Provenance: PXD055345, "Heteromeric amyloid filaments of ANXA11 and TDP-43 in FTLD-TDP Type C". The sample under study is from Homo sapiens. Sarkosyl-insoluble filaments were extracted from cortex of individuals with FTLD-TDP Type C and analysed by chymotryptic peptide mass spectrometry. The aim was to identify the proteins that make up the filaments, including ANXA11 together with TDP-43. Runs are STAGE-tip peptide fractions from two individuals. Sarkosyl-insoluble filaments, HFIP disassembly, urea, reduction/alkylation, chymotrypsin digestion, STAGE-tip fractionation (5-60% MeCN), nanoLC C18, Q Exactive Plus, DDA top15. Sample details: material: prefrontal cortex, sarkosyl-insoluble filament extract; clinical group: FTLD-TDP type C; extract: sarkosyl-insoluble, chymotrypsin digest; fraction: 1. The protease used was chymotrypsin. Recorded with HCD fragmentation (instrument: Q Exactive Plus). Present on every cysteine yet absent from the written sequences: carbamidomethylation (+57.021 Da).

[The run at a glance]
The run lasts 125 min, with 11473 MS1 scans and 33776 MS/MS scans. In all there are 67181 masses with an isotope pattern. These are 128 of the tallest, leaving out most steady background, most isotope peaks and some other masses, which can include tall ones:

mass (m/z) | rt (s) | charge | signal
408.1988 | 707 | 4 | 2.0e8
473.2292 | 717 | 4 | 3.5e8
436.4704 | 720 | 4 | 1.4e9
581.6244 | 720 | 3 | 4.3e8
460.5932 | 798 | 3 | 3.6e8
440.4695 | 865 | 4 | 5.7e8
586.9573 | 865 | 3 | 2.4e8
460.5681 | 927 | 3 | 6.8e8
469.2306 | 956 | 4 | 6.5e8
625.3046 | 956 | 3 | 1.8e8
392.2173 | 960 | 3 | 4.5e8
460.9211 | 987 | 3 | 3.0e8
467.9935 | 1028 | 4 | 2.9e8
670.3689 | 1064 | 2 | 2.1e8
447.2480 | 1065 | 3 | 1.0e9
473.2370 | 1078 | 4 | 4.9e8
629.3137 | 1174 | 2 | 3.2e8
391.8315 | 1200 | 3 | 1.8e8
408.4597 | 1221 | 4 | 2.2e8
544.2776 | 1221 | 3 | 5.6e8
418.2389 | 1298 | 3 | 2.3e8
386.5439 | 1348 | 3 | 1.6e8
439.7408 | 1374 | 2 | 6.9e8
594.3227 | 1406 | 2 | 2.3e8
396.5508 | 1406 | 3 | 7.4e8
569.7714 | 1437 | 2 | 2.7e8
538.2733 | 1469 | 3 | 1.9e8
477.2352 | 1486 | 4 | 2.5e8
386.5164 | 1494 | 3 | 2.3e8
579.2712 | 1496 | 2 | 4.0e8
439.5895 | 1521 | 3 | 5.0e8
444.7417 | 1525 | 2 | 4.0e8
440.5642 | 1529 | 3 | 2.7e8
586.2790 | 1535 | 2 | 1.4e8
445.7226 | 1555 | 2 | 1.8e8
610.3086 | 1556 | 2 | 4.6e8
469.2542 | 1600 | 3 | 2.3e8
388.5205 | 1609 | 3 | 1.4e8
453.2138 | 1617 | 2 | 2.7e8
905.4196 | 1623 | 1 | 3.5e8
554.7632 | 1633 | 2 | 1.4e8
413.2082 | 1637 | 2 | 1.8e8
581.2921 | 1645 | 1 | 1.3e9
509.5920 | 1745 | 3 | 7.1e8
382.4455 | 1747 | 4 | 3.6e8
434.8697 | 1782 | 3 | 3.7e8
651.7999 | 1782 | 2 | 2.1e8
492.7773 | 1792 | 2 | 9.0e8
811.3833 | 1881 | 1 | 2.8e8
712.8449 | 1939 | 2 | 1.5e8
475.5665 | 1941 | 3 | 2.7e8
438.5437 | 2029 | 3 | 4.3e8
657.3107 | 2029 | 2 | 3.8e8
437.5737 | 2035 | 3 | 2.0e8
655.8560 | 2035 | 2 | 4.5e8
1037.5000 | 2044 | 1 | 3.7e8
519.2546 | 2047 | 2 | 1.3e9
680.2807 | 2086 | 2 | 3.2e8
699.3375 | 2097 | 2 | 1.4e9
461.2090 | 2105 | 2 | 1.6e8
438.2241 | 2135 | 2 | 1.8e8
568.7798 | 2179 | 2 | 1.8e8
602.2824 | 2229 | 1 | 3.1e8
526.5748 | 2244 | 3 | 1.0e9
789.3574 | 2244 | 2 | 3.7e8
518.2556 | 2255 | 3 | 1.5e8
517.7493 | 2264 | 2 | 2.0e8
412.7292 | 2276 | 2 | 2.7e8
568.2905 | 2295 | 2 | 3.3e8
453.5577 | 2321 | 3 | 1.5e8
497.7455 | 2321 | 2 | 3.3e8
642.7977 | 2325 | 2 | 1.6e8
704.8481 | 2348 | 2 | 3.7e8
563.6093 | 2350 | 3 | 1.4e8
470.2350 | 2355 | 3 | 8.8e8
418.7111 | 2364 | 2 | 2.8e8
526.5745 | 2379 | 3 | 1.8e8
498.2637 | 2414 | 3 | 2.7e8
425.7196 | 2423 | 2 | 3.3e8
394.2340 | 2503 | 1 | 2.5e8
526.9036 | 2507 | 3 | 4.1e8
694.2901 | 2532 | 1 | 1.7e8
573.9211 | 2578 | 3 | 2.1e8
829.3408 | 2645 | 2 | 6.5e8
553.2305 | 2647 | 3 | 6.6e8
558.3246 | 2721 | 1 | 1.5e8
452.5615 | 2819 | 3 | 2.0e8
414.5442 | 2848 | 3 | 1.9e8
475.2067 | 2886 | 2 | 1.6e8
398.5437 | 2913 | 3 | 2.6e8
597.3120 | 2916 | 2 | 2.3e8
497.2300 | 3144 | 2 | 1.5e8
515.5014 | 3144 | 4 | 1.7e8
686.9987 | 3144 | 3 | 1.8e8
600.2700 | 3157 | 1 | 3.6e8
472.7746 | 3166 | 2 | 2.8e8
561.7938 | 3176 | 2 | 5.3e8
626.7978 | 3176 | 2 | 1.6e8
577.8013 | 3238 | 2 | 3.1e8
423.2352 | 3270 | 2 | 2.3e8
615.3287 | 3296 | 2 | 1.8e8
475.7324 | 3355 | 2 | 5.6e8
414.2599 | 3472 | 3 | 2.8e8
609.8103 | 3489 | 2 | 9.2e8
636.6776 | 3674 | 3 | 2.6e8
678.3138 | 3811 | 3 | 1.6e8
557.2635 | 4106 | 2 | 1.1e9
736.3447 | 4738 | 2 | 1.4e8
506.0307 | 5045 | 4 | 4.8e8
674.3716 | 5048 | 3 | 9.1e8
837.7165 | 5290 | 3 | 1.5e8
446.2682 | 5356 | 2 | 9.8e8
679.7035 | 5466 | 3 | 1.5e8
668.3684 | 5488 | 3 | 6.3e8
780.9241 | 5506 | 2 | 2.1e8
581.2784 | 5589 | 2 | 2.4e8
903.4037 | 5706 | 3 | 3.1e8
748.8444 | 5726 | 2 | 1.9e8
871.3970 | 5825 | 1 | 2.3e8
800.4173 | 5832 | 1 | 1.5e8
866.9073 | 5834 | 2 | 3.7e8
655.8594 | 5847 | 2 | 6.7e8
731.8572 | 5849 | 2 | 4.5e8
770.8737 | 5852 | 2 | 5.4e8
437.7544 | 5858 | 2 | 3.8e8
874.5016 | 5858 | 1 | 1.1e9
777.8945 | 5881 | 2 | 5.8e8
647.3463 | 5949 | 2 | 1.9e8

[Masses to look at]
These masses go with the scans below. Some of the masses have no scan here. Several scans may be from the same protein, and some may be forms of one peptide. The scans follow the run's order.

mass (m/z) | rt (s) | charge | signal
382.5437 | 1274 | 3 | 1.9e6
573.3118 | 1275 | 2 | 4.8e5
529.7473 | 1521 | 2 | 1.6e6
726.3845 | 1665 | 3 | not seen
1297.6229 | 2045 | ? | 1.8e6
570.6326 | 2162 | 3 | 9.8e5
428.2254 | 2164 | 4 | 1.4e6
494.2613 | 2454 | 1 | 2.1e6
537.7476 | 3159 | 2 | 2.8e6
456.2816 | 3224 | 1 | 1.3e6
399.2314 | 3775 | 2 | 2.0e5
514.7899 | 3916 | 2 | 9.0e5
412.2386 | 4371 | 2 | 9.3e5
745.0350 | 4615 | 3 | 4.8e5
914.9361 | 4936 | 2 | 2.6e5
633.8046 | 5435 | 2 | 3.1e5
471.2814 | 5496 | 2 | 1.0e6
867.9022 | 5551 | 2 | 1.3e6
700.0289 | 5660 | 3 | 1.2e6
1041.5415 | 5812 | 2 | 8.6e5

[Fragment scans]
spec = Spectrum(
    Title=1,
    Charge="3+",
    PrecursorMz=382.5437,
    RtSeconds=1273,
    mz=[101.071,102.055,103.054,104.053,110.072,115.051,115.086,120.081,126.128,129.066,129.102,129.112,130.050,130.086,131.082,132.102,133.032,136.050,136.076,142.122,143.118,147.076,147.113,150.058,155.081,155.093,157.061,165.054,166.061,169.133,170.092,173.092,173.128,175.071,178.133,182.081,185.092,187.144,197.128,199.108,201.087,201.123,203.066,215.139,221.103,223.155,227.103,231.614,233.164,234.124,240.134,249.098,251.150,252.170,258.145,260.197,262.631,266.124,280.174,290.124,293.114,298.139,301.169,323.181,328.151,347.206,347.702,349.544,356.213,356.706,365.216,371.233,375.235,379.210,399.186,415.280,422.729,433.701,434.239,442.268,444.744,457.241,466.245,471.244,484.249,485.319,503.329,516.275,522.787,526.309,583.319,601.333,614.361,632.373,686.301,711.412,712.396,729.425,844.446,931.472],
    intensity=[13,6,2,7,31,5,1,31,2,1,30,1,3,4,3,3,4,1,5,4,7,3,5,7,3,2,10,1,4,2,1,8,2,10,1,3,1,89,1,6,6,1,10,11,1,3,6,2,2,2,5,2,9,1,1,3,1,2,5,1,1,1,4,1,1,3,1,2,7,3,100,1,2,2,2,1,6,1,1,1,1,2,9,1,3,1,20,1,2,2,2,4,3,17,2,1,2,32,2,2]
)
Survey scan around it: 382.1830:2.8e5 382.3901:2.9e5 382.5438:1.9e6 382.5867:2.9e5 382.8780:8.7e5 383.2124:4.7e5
Proposed peptide: TLSDPETRVK (prob. 0.99)
Protein: WD repeat-containing protein 1 (WDR1, O75083)
Fragment matches:
147.113  y(1)
503.329  y(4)
252.170  y(4)^2
632.373  y(5)
729.425  y(6)
365.216  y(6)^2
844.446  y(7)
422.729  y(7)^2
466.245  y(8)^2
522.787  y(9)^2
215.139  b(2)
129.102  y(1)-H2O
130.086  y(1)-NH3
485.319  y(4)-H2O
614.361  y(5)-H2O
711.412  y(6)-H2O
712.396  y(6)-NH3
356.213  y(6)-H2O^2
356.706  y(6)-NH3^2
457.241  y(8)-H2O^2
197.128  b(2)-H2O
399.186  b(4)-H2O
187.144  a(2)
173.128  int LS-CO
175.071  int SD-CO
199.108  int PE-CO
201.123  int LS
203.066  int SD
227.103  int PE
328.151  int PET
484.249  int PETR
583.319  int PETRV
102.055  E immonium
129.112  R immonium

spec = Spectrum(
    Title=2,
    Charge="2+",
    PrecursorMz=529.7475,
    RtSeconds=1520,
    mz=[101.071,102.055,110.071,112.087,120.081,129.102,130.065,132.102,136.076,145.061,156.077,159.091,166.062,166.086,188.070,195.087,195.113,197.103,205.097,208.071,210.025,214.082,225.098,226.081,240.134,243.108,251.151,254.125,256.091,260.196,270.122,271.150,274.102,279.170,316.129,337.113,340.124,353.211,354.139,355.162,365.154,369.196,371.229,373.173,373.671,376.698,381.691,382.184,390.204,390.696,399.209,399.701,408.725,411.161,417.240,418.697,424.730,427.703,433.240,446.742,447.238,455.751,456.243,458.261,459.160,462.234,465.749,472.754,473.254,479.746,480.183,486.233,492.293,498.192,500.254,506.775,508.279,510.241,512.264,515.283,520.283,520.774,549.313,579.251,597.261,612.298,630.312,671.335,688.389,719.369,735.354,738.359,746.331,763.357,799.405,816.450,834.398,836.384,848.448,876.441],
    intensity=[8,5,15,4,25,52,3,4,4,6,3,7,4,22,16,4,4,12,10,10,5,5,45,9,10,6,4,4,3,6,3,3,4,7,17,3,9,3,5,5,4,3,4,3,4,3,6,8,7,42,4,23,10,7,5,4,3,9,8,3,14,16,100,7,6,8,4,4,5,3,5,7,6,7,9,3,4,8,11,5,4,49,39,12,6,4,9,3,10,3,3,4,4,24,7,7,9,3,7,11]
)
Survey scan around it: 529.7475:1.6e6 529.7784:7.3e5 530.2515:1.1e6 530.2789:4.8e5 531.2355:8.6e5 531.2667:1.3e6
Proposed peptide: SHDASVKEW (prob. 0.99)
Protein: WD repeat-containing protein 1 (WDR1, O75083)
Fragment matches:
205.097  y(1)
462.234  y(3)
719.369  y(6)
834.398  y(7)
486.233  y(8)^2
225.098  b(2)
340.124  b(3)
411.161  b(4)
498.192  b(5)
597.261  b(6)
427.703  b(8)^2
316.129  y(2)-H2O
480.183  b(5)-H2O
579.251  b(6)-H2O
836.384  b(8)-H2O
418.697  b(8)-H2O^2
197.103  a(2)
102.055  E immonium
110.071  H immonium
159.091  W immonium

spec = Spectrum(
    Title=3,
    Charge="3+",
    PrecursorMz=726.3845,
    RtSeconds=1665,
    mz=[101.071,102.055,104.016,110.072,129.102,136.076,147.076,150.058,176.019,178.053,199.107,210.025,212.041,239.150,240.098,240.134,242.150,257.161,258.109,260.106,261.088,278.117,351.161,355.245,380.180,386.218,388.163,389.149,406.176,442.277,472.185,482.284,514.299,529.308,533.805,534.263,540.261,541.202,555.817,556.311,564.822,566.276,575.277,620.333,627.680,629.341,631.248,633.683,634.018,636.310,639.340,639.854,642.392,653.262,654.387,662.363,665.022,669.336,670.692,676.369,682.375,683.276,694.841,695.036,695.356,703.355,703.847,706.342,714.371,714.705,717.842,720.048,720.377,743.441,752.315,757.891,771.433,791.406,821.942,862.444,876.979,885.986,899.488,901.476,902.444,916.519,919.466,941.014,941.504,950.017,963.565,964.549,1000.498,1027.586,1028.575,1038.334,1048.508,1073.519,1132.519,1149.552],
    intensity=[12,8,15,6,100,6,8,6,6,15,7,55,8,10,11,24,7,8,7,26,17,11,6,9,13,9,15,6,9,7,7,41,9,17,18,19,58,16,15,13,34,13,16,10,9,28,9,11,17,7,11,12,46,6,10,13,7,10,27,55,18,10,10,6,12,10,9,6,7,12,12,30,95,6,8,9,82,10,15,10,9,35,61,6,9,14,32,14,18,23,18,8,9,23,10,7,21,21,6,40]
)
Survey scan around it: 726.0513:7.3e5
Proposed peptide: unidentified

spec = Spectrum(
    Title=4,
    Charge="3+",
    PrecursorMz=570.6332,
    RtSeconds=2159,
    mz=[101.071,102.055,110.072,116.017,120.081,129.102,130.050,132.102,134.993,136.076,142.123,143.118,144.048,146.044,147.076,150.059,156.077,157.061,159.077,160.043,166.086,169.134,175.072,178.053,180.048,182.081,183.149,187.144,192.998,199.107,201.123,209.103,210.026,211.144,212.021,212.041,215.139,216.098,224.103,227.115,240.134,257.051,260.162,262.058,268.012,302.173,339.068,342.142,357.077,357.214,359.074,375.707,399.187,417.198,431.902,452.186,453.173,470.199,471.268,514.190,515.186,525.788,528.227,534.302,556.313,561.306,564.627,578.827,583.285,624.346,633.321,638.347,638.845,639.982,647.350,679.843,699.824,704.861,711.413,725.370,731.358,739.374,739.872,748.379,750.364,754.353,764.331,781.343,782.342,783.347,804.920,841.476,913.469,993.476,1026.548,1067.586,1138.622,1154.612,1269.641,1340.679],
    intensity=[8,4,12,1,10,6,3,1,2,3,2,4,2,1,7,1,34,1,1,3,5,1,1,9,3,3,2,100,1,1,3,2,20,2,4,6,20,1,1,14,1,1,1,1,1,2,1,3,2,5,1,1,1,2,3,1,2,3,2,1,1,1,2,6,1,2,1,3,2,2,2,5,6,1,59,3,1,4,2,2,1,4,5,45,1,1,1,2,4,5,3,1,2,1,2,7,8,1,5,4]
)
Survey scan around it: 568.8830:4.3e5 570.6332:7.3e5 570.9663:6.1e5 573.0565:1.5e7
Against scan 1, this peptide measures about 564.27 Da heavier. Shared peaks include scan 1's b(2). Shifted by that mass, divided by the ion's charge: scan 1's y(4) to 1067.586 (y(9) here), y(4)^2 to 534.302 (y(9)^2 here), y(6)^2 to 647.350 (y(11)^2 here), y(7)^2 to 704.861 (y(12)^2 here), y(8)^2 to 748.379 (y(13)^2 here).
Proposed peptide: TLSDPETRVKIQDAH (prob. 0.99)
Protein: WD repeat-containing protein 1 (WDR1, O75083)
Fragment matches:
156.077  y(1)
227.115  y(2)
342.142  y(3)
470.199  y(4)
583.285  y(5)
1067.586  y(9)
534.302  y(9)^2
647.350  y(11)^2
704.861  y(12)^2
748.379  y(13)^2
804.920  y(14)^2
215.139  b(2)
302.173  b(3)
417.198  b(4)
209.103  y(2)-H2O
452.186  y(4)-H2O
453.173  y(4)-NH3
525.788  y(9)-NH3^2
638.347  y(11)-H2O^2
739.374  y(13)-H2O^2
739.872  y(13)-NH3^2
399.187  b(4)-H2O
187.144  a(2)
564.627  precursor-H2O^3
201.123  int LS
711.413  int PETRVK
101.071  Q immonium
102.055  E immonium
110.072  H immonium
638.845  y(11)-H2O^2 13C

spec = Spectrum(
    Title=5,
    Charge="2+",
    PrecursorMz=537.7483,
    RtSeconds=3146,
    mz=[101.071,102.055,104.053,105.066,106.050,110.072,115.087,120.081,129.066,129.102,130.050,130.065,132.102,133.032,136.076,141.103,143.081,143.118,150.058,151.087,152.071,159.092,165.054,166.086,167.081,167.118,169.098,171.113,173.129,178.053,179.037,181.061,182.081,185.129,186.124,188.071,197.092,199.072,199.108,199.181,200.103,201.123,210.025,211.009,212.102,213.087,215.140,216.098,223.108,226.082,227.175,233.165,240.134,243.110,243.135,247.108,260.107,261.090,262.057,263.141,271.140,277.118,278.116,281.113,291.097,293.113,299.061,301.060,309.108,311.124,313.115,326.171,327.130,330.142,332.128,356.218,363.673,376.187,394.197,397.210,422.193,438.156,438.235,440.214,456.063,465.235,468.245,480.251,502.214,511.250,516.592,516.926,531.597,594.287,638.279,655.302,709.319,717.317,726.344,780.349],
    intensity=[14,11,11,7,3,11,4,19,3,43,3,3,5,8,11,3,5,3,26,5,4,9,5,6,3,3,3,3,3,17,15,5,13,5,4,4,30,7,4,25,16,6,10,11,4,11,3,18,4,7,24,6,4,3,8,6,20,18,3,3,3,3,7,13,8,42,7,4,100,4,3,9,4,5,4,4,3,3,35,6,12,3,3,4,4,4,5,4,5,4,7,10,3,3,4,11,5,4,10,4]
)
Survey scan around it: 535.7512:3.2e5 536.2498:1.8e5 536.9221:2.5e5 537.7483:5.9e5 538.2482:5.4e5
Proposed peptide: SQNPDLAAQM (prob. 0.90)
Protein: Ubiquilin-2 (UBQLN2, Q9UHD9) (or a close relative)
Fragment matches:
150.058  y(1)
278.116  y(2)
216.098  b(2)
330.142  b(3)
655.302  b(6)
726.344  b(7)
260.107  y(2)-H2O
261.090  y(2)-NH3
332.128  y(3)-NH3
199.072  b(2)-NH3
313.115  b(3)-NH3
638.279  b(6)-NH3
709.319  b(7)-NH3
780.349  b(8)-NH3
101.071  Q immonium
104.053  M immonium

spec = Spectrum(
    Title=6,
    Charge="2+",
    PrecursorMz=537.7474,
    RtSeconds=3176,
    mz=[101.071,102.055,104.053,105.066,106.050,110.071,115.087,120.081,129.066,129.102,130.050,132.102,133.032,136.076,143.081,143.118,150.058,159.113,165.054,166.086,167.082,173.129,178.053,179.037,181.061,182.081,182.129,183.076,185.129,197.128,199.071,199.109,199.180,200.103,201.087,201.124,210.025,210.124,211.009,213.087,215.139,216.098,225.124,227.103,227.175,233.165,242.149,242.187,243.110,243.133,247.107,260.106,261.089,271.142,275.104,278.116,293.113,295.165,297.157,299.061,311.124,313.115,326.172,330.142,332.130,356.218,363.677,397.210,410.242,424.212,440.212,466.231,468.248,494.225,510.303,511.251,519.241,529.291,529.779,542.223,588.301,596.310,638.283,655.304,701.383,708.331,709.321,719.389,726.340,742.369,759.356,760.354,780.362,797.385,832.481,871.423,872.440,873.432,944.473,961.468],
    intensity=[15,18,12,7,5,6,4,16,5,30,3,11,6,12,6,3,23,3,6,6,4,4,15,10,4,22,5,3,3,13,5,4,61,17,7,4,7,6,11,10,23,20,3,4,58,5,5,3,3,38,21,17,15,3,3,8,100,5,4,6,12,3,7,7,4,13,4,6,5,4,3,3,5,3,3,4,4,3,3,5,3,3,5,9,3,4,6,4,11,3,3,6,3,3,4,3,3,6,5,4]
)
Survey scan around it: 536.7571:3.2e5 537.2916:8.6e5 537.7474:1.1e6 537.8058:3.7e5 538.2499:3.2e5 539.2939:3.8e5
Same precursor as scan 5. The peaks in common include that scan's b(2), b(3), b(6), b(7), y(1) and y(2).
Proposed peptide: SQNPDLAAQM (prob. 0.99)
Protein: Ubiquilin-2 (UBQLN2, Q9UHD9) (or a close relative)
Fragment matches:
150.058  y(1)
278.116  y(2)
216.098  b(2)
330.142  b(3)
542.223  b(5)
655.304  b(6)
726.340  b(7)
797.385  b(8)
260.106  y(2)-H2O
261.089  y(2)-NH3
332.130  y(3)-NH3
199.071  b(2)-NH3
313.115  b(3)-NH3
638.283  b(6)-NH3
708.331  b(7)-H2O
709.321  b(7)-NH3
780.362  b(8)-NH3
101.071  Q immonium
104.053  M immonium

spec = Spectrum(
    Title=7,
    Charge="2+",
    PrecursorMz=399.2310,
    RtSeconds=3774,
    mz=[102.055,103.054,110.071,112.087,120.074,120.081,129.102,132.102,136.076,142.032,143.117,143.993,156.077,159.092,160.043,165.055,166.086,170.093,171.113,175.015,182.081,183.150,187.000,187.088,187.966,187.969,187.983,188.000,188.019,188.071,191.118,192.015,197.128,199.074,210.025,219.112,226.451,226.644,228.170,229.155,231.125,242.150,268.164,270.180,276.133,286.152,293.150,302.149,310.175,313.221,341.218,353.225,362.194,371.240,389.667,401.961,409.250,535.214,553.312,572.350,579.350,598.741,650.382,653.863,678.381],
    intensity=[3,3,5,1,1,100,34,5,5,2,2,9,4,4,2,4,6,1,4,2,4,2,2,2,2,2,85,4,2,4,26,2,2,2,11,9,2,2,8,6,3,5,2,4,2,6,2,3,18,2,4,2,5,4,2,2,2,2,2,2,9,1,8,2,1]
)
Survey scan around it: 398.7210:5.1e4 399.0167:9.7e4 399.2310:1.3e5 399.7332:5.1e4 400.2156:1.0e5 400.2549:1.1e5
Proposed peptide: FAGLVKY (prob. 0.99)
Protein: Isoform 3 of Nucleoside diphosphate kinase B (NME2, P22392-2) (or a close relative)
Fragment matches:
182.081  y(1)
310.175  y(2)
409.250  y(3)
579.350  y(5)
650.382  y(6)
219.112  b(2)
276.133  b(3)
293.150  y(2)-NH3
191.118  a(2)
242.150  int AGL
270.180  int GLV
341.218  int AGLV
120.081  F immonium
136.076  Y immonium

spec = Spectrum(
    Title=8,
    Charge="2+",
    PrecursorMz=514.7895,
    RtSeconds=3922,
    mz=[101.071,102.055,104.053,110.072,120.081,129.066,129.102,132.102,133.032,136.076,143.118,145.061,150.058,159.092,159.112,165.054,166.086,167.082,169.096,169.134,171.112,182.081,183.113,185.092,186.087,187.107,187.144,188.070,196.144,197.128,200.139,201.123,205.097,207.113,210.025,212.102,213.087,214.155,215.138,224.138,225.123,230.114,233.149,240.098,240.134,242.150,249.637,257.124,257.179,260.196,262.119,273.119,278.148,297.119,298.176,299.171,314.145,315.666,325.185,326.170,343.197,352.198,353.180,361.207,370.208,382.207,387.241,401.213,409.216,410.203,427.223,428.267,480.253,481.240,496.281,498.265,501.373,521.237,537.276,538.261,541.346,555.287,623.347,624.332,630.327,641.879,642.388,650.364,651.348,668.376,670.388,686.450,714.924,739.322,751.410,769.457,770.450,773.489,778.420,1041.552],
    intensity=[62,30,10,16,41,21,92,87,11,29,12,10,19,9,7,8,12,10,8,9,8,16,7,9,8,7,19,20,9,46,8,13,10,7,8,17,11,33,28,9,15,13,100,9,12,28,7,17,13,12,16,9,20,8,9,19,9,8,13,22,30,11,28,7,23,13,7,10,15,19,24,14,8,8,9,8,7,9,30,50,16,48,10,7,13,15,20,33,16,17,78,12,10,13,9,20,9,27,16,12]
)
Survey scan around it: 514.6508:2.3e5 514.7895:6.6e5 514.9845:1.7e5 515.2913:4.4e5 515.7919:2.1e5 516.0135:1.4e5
Proposed peptide: QIQQGLQTL (prob. 0.99)
Protein: Ubiquilin-2 (UBQLN2, Q9UHD9) (or a close relative)
Fragment matches:
132.102  y(1)
233.149  y(2)
361.207  y(3)
242.150  b(2)
370.208  b(3)
498.265  b(4)
555.287  b(5)
668.376  b(6)
215.138  y(2)-H2O
343.197  y(3)-H2O
224.138  b(2)-H2O
225.123  b(2)-NH3
352.198  b(3)-H2O
353.180  b(3)-NH3
480.253  b(4)-H2O
481.240  b(4)-NH3
537.276  b(5)-H2O
538.261  b(5)-NH3
650.364  b(6)-H2O
651.348  b(6)-NH3
778.420  b(7)-H2O
101.071  a(1)
214.155  a(2)
299.171  int QGL
314.145  int QQG

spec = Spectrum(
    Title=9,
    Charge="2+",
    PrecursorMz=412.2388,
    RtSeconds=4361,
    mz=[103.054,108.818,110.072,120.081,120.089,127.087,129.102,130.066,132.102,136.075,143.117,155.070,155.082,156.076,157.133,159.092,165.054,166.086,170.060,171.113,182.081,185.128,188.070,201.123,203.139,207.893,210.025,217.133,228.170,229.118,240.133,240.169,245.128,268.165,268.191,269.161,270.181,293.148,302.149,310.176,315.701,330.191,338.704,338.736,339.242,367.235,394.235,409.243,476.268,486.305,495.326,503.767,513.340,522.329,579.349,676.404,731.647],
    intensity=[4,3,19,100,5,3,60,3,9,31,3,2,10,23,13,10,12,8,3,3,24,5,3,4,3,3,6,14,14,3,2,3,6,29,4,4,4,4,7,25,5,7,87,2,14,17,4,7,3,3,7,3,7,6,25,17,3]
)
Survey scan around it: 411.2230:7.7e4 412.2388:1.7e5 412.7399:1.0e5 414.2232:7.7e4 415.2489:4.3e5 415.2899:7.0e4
Proposed peptide: FPGLVKY (prob. 0.99)
Protein: Isoform 3 of Nucleoside diphosphate kinase B (NME2, P22392-2) (or a close relative)
Fragment matches:
182.081  y(1)
310.176  y(2)
409.243  y(3)
522.329  y(4)
579.349  y(5)
676.404  y(6)
338.704  y(6)^2
245.128  b(2)
302.149  b(3)
293.148  y(2)-NH3
330.191  y(6)-NH3^2
217.133  a(2)
127.087  int PG-CO
143.117  int GL-CO
155.082  int PG
171.113  int GL
228.170  int VK
268.165  int PGL
270.181  int GLV
367.235  int PGLV
495.326  int PGLVK
120.081  F immonium
136.075  Y immonium

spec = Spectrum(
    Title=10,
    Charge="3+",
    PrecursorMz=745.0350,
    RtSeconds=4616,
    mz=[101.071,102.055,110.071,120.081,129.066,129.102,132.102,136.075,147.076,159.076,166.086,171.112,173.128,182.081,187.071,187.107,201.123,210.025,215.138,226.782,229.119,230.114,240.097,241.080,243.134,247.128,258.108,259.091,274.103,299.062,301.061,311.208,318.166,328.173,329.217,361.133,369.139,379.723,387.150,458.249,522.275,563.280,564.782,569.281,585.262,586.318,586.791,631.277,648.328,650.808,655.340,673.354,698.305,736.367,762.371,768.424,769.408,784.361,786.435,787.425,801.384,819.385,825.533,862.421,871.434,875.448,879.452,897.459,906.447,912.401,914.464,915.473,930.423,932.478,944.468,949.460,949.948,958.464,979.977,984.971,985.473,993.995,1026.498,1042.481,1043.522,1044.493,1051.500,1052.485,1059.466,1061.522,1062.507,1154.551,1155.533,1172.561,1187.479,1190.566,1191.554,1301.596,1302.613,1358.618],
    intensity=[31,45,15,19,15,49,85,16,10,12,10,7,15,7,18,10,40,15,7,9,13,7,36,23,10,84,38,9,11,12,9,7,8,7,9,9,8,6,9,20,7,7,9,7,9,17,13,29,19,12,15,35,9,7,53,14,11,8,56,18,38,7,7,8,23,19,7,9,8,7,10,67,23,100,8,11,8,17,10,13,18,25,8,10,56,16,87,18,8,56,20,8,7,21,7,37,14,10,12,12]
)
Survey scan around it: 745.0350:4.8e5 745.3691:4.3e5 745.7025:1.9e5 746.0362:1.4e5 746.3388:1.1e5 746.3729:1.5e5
Proposed peptide: KSIEQSIEQEEGLNRSSADL (prob. 0.99)
Protein: Syntaxin-1A (STX1A, Q16623)
Fragment matches:
132.102  y(1)
247.128  y(2)
318.166  y(3)
648.328  y(6)
762.371  y(7)
875.448  y(8)
932.478  y(9)
1061.522  y(10)
1190.566  y(11)
329.217  b(3)
586.318  b(5)
673.354  b(6)
786.435  b(7)
915.473  b(8)
458.249  b(8)^2
1043.522  b(9)
522.275  b(9)^2
1172.561  b(10)
586.791  b(10)^2
1301.596  b(11)
1358.618  b(12)
736.367  b(13)^2
871.434  b(15)^2
958.464  b(17)^2
993.995  b(18)^2
1051.500  b(19)^2
229.119  y(2)-H2O
914.464  y(9)-H2O
1044.493  y(10)-NH3
650.808  y(12)-H2O^2
311.208  b(3)-H2O
655.340  b(6)-H2O
328.173  b(6)-H2O^2
768.424  b(7)-H2O
769.408  b(7)-NH3
897.459  b(8)-H2O
1026.498  b(9)-NH3
1154.551  b(10)-H2O
1155.533  b(10)-NH3
862.421  b(15)-H2O^2
906.447  b(16)-NH3^2
949.460  b(17)-H2O^2
949.948  b(17)-NH3^2
984.971  b(18)-H2O^2
985.473  b(18)-NH3^2
1042.481  b(19)-H2O^2
159.076  int SA
171.112  int GL
173.128  int SI-CO
187.071  int EG
201.123  int SI
215.138  int IE-CO
230.114  int EQ-CO
240.097  int EQ-H2O
241.080  int EE-H2O
243.134  int IE
258.108  int EQ
259.091  int EE
274.103  int SAD
361.133  int SSAD
369.139  int EQE-H2O
387.150  int EQE
101.071  Q immonium
102.055  E immonium

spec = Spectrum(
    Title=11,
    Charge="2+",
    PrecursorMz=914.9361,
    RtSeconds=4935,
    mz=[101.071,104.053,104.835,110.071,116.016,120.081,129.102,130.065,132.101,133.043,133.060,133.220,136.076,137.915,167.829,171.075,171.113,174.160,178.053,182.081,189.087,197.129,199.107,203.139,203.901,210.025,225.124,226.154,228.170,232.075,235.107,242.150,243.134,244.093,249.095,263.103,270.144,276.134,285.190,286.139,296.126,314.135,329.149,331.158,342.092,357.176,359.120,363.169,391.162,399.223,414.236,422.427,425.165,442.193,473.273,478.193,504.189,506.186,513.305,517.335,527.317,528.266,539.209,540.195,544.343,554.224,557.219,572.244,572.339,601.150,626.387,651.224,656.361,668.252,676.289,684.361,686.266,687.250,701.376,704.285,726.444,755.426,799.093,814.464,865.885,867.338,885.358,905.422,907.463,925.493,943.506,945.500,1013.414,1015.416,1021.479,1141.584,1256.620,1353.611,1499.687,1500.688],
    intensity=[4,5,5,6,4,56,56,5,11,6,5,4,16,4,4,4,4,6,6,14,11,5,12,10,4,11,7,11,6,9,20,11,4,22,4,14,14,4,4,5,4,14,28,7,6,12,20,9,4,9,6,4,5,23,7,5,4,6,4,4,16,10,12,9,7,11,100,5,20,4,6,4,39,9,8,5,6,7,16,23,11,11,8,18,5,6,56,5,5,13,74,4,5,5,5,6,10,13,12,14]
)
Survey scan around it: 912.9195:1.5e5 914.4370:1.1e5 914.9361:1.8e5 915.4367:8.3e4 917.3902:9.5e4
Proposed peptide: STVKGVELEPTDQDFY selected as M+1 (prob. 0.99)
Protein: G protein-coupled receptor kinase 6 (GRK6, P43250)
Fragment matches:
182.081  y(1)
329.149  y(2)
572.244  y(4)
687.250  y(5)
885.358  y(7)
189.087  b(2)
473.273  b(5)
572.339  b(6)
701.376  b(7)
814.464  b(8)
943.506  b(9)
1256.620  b(12)
554.224  y(4)-H2O
867.338  y(7)-H2O
171.075  b(2)-H2O
270.144  b(3)-H2O
399.223  b(4)-NH3
684.361  b(7)-NH3
925.493  b(9)-H2O
544.343  a(6)
905.422  precursor-H2O^2
285.190  int VKG
286.139  int GVE
296.126  int PTD-H2O
314.135  int PTD
359.120  int DQD
391.162  int QDF
414.236  int KGVE
442.193  int PTDQ
506.186  int DQDF
557.219  int PTDQD
704.285  int PTDQDF
101.071  Q immonium
120.081  F immonium
136.076  Y immonium

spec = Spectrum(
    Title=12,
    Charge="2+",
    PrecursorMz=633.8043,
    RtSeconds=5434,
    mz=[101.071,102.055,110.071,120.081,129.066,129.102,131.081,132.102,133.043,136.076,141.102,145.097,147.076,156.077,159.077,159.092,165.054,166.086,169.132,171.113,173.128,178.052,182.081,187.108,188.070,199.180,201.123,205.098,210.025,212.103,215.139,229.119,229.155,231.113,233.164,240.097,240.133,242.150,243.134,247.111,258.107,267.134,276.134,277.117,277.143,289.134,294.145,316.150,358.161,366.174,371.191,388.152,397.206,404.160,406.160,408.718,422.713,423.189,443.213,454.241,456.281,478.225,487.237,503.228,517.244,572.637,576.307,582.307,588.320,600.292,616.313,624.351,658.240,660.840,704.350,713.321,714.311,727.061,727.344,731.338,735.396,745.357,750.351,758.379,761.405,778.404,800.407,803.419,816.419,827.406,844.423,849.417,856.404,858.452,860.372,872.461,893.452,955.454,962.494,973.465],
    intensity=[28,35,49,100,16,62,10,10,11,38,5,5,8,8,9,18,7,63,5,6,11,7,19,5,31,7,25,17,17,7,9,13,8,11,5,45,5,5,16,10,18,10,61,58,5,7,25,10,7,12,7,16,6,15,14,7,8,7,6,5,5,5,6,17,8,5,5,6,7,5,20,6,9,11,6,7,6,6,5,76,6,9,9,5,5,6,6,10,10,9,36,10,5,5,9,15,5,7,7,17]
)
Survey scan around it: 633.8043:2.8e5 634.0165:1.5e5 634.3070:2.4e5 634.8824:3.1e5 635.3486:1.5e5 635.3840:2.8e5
Proposed peptide: CKDVLDIEQF (prob. 0.99)
Protein: G protein-coupled receptor kinase 6 (GRK6, P43250) (or a close relative)
Fragment matches:
166.086  y(1)
294.145  y(2)
423.189  y(3)
289.134  b(2)
404.160  b(3)
503.228  b(4)
616.313  b(5)
731.338  b(6)
366.174  b(6)^2
844.423  b(7)
422.713  b(7)^2
973.465  b(8)
487.237  b(8)^2
276.134  y(2)-H2O
277.117  y(2)-NH3
406.160  y(3)-NH3
713.321  b(6)-H2O
714.311  b(6)-NH3
955.454  b(8)-H2O
133.043  a(1)
588.320  a(5)
358.161  int DIE
371.191  int IEQ
443.213  int DVLD
456.281  int KDVL
101.071  Q immonium
102.055  E immonium
120.081  F immonium

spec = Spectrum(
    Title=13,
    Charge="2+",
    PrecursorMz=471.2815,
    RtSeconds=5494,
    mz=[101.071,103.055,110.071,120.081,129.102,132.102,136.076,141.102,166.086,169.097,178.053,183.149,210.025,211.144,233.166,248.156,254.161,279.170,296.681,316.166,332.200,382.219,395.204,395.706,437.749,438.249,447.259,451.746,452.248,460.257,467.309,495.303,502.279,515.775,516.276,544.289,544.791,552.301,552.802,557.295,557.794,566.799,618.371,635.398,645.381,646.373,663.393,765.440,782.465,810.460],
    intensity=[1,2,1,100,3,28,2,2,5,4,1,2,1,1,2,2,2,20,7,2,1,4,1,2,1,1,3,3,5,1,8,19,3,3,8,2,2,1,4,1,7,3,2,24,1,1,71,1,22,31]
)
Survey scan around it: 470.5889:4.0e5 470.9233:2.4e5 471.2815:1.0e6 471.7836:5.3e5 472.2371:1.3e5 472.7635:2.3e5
Proposed peptide: RPQLPAFL (prob. 0.99)
Protein: Ubiquilin-2 (UBQLN2, Q9UHD9)
Fragment matches:
132.102  y(1)
279.170  y(2)
447.259  y(4)
254.161  b(2)
382.219  b(3)
495.303  b(4)
248.156  b(4)^2
296.681  b(5)^2
663.393  b(6)
332.200  b(6)^2
810.460  b(7)
645.381  b(6)-H2O
646.373  b(6)-NH3
467.309  a(4)
635.398  a(6)
782.465  a(7)
141.102  int PA-CO
169.097  int PA
183.149  int LP-CO
211.144  int LP
316.166  int PAF
101.071  Q immonium
120.081  F immonium

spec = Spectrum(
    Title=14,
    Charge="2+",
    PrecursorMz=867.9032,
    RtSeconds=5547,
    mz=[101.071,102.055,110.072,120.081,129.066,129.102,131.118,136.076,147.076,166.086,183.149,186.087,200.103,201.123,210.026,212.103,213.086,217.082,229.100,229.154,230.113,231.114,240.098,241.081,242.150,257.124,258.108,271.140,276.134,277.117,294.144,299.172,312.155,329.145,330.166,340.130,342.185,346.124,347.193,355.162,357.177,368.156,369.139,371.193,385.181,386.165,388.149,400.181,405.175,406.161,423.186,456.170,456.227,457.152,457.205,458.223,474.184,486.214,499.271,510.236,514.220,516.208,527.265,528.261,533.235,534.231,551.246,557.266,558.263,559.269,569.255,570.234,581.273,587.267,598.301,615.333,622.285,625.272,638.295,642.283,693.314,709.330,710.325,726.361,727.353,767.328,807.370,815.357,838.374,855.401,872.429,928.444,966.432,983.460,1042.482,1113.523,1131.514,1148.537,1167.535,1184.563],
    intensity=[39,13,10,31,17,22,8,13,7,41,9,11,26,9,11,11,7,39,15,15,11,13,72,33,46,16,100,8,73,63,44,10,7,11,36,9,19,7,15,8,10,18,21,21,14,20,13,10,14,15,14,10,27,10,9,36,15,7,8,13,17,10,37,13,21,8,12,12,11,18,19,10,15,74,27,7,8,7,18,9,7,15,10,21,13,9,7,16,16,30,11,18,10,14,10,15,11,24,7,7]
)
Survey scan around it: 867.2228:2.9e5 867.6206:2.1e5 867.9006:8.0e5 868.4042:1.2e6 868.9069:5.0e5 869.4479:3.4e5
Proposed peptide: TDIQEPMLNAAQEQF (prob. 0.99)
Protein: Ubiquilin-2 (UBQLN2, Q9UHD9)
Fragment matches:
166.086  y(1)
294.144  y(2)
423.186  y(3)
551.246  y(4)
622.285  y(5)
693.314  y(6)
807.370  y(7)
1148.537  y(10)
217.082  b(2)
330.166  b(3)
458.223  b(4)
587.267  b(5)
815.357  b(7)
928.444  b(8)
1042.482  b(9)
1113.523  b(10)
1184.563  b(11)
276.134  y(2)-H2O
277.117  y(2)-NH3
405.175  y(3)-H2O
406.161  y(3)-NH3
533.235  y(4)-H2O
1131.514  y(10)-NH3
312.155  b(3)-H2O
569.255  b(5)-H2O
570.234  b(5)-NH3
1167.535  b(11)-NH3
559.269  a(5)
257.124  int NAA
271.140  int AAQ
299.172  int LNA
329.145  int AQE
342.185  int PML
355.162  int QEP
357.177  int DIQ
368.156  int QEQ-H2O
371.193  int IQE
385.181  int NAAQ
386.165  int QEQ
400.181  int AAQE
456.227  int PMLN
457.205  int AQEQ
527.265  int PMLNA
598.301  int PMLNAA
101.071  Q immonium
102.055  E immonium
120.081  F immonium

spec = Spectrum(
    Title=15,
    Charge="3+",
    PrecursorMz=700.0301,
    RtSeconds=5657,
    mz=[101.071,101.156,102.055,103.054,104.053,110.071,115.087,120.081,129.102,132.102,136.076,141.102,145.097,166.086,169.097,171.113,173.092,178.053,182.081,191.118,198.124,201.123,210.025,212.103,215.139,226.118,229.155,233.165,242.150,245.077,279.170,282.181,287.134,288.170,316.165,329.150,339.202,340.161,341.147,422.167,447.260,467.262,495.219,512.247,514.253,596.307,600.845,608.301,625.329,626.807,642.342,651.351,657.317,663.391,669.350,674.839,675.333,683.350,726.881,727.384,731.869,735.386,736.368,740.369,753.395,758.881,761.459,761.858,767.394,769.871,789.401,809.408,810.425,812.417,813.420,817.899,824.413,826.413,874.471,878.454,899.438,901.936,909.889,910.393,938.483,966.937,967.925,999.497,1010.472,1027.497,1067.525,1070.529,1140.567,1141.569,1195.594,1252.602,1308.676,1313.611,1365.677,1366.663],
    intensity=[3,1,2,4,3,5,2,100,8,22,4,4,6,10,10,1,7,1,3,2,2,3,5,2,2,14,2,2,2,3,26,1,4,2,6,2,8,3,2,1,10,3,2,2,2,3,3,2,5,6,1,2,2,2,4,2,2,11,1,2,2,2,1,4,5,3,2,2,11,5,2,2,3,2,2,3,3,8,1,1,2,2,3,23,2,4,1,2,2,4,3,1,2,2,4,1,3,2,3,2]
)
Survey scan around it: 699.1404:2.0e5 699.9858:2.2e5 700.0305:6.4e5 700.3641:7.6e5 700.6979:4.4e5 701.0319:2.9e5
Against scan 13, this peptide measures about 1156.52 Da heavier. Shared peaks include scan 13's y(1), y(2) and y(4). Shifted by that mass, divided by the ion's charge: that scan's b(4)^2 to 826.413 (b(14)^2 here).
Proposed peptide: TANPQLQEQM(+15.99)RPQLPAFL (prob. 0.99)
Protein: Ubiquilin-2 (UBQLN2, Q9UHD9)
Fragment matches:
132.102  y(1)
279.170  y(2)
447.260  y(4)
173.092  b(2)
287.134  b(3)
512.247  b(5)
625.329  b(6)
753.395  b(7)
657.317  b(11)^2
769.871  b(13)^2
826.413  b(14)^2
495.219  b(5)-NH3
608.301  b(6)-NH3
736.368  b(7)-NH3
817.899  b(14)-NH3^2
145.097  a(2)
141.102  int PA-CO
169.097  int PA
198.124  int PQ-CO
212.103  int NP
226.118  int PQ
242.150  int QL
282.181  int LPA
316.165  int PAF
339.202  int PQL
340.161  int NPQ
467.262  int PQLQ
596.307  int PQLQE
101.071  Q immonium
102.055  E immonium
104.053  M immonium
120.081  F immonium

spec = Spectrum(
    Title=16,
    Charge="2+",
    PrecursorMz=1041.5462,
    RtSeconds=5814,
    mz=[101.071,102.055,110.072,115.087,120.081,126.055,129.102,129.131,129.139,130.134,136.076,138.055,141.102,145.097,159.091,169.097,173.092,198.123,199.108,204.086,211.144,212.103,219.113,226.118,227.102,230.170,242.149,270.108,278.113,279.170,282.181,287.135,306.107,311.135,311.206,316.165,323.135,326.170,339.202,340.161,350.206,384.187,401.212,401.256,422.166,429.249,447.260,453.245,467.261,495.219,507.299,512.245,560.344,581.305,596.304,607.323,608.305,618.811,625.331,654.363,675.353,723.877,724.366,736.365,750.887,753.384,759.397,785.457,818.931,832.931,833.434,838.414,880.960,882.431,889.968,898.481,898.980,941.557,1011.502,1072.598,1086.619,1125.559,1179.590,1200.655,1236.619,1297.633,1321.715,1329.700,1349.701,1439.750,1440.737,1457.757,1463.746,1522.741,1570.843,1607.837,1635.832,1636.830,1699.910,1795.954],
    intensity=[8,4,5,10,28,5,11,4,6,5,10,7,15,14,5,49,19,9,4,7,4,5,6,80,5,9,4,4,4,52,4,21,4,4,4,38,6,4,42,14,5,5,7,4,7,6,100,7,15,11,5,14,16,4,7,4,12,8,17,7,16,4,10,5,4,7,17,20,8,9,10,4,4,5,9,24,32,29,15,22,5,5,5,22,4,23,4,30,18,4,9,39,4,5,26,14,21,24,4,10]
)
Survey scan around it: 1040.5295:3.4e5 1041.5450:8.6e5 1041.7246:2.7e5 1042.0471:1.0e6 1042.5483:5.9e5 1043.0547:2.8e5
Relative to scan 15, the neutral mass is about 15.99 Da lighter. Recurring here: that scan's b(2), b(3), b(5), b(6), b(7), y(2) and y(4).
Proposed peptide: TANPQLQEQMRPQLPAFL (prob. 0.99)
Protein: Ubiquilin-2 (UBQLN2, Q9UHD9)
Fragment matches:
279.170  y(2)
350.206  y(3)
447.260  y(4)
560.344  y(5)
785.457  y(7)
941.557  y(8)
1072.598  y(9)
1200.655  y(10)
1329.700  y(11)
1457.757  y(12)
1570.843  y(13)
1795.954  y(15)
898.481  y(15)^2
173.092  b(2)
287.135  b(3)
384.187  b(4)
512.245  b(5)
625.331  b(6)
753.384  b(7)
882.431  b(8)
1297.633  b(11)
1522.741  b(13)
1635.832  b(14)
429.249  y(4)-H2O
1439.750  y(12)-H2O
1440.737  y(12)-NH3
889.968  y(15)-NH3^2
270.108  b(3)-NH3
495.219  b(5)-NH3
607.323  b(6)-H2O
608.305  b(6)-NH3
736.365  b(7)-NH3
145.097  a(2)
1607.837  a(14)
141.102  int PA-CO
169.097  int PA
198.123  int PQ-CO
211.144  int LP
212.103  int NP
219.113  int AF
226.118  int PQ
242.149  int QL
282.181  int LPA
316.165  int PAF
339.202  int PQL
340.161  int NPQ
453.245  int NPQL
467.261  int PQLQ
596.304  int PQLQE
654.363  int PQLPAF
724.366  int PQLQEQ
101.071  Q immonium
102.055  E immonium
120.081  F immonium
898.980  y(15)^2 13C
1636.830  b(14) 13C

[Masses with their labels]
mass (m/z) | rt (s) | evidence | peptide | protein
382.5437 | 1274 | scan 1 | TLSDPETRVK | WDR1
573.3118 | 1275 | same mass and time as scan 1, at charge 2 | TLSDPETRVK | WDR1
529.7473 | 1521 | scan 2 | SHDASVKEW | WDR1
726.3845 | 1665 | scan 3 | unassigned | -
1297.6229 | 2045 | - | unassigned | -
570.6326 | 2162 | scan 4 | TLSDPETRVKIQDAH | WDR1
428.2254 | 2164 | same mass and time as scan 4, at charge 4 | TLSDPETRVKIQDAH | WDR1
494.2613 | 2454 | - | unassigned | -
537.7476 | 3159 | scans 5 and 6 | SQNPDLAAQM | UBQLN2 (or a close relative)
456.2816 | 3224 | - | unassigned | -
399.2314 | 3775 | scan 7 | FAGLVKY | NME2 (or a close relative)
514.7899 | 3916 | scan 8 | QIQQGLQTL | UBQLN2 (or a close relative)
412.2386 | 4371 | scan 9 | FPGLVKY | NME2 (or a close relative)
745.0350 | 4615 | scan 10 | KSIEQSIEQEEGLNRSSADL | STX1A
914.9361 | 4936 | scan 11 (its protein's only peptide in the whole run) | STVKGVELEPTDQDFY selected as M+1 | GRK6 (rests on one peptide)
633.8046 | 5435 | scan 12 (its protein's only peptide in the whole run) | CKDVLDIEQF | GRK6 (or a close relative) (rests on one peptide)
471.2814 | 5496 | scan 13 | RPQLPAFL | UBQLN2
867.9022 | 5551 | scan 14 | TDIQEPMLNAAQEQF | UBQLN2
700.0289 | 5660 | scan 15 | TANPQLQEQM(+15.99)RPQLPAFL | UBQLN2
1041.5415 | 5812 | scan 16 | TANPQLQEQMRPQLPAFL | UBQLN2

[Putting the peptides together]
- Scans 1, 2 and 4: 3 peptides of WD repeat-containing protein 1 (WDR1, O75083). These scans cover residues 560-574 and 594-602 of its 606 residues.
- Scans 5, 6, 8, 13, 14, 15 and 16: 5 peptides of Ubiquilin-2 (UBQLN2, Q9UHD9). These scans cover residues 273-287, 400-409, 417-434 and 457-465 of its 624 residues. 2 of the peptides could also come from a close relative.
- Scans 7 and 9: 2 peptides of Isoform 3 of Nucleoside diphosphate kinase B (NME2, P22392-2). These scans cover residues 61-67 and 176-182 of its 267 residues. Each could also come from a close relative.
- Scans 11 and 12: 2 peptides of G protein-coupled receptor kinase 6 (GRK6, P43250). These scans cover residues 474-499 of its 576 residues. 1 of the peptides could also come from a close relative.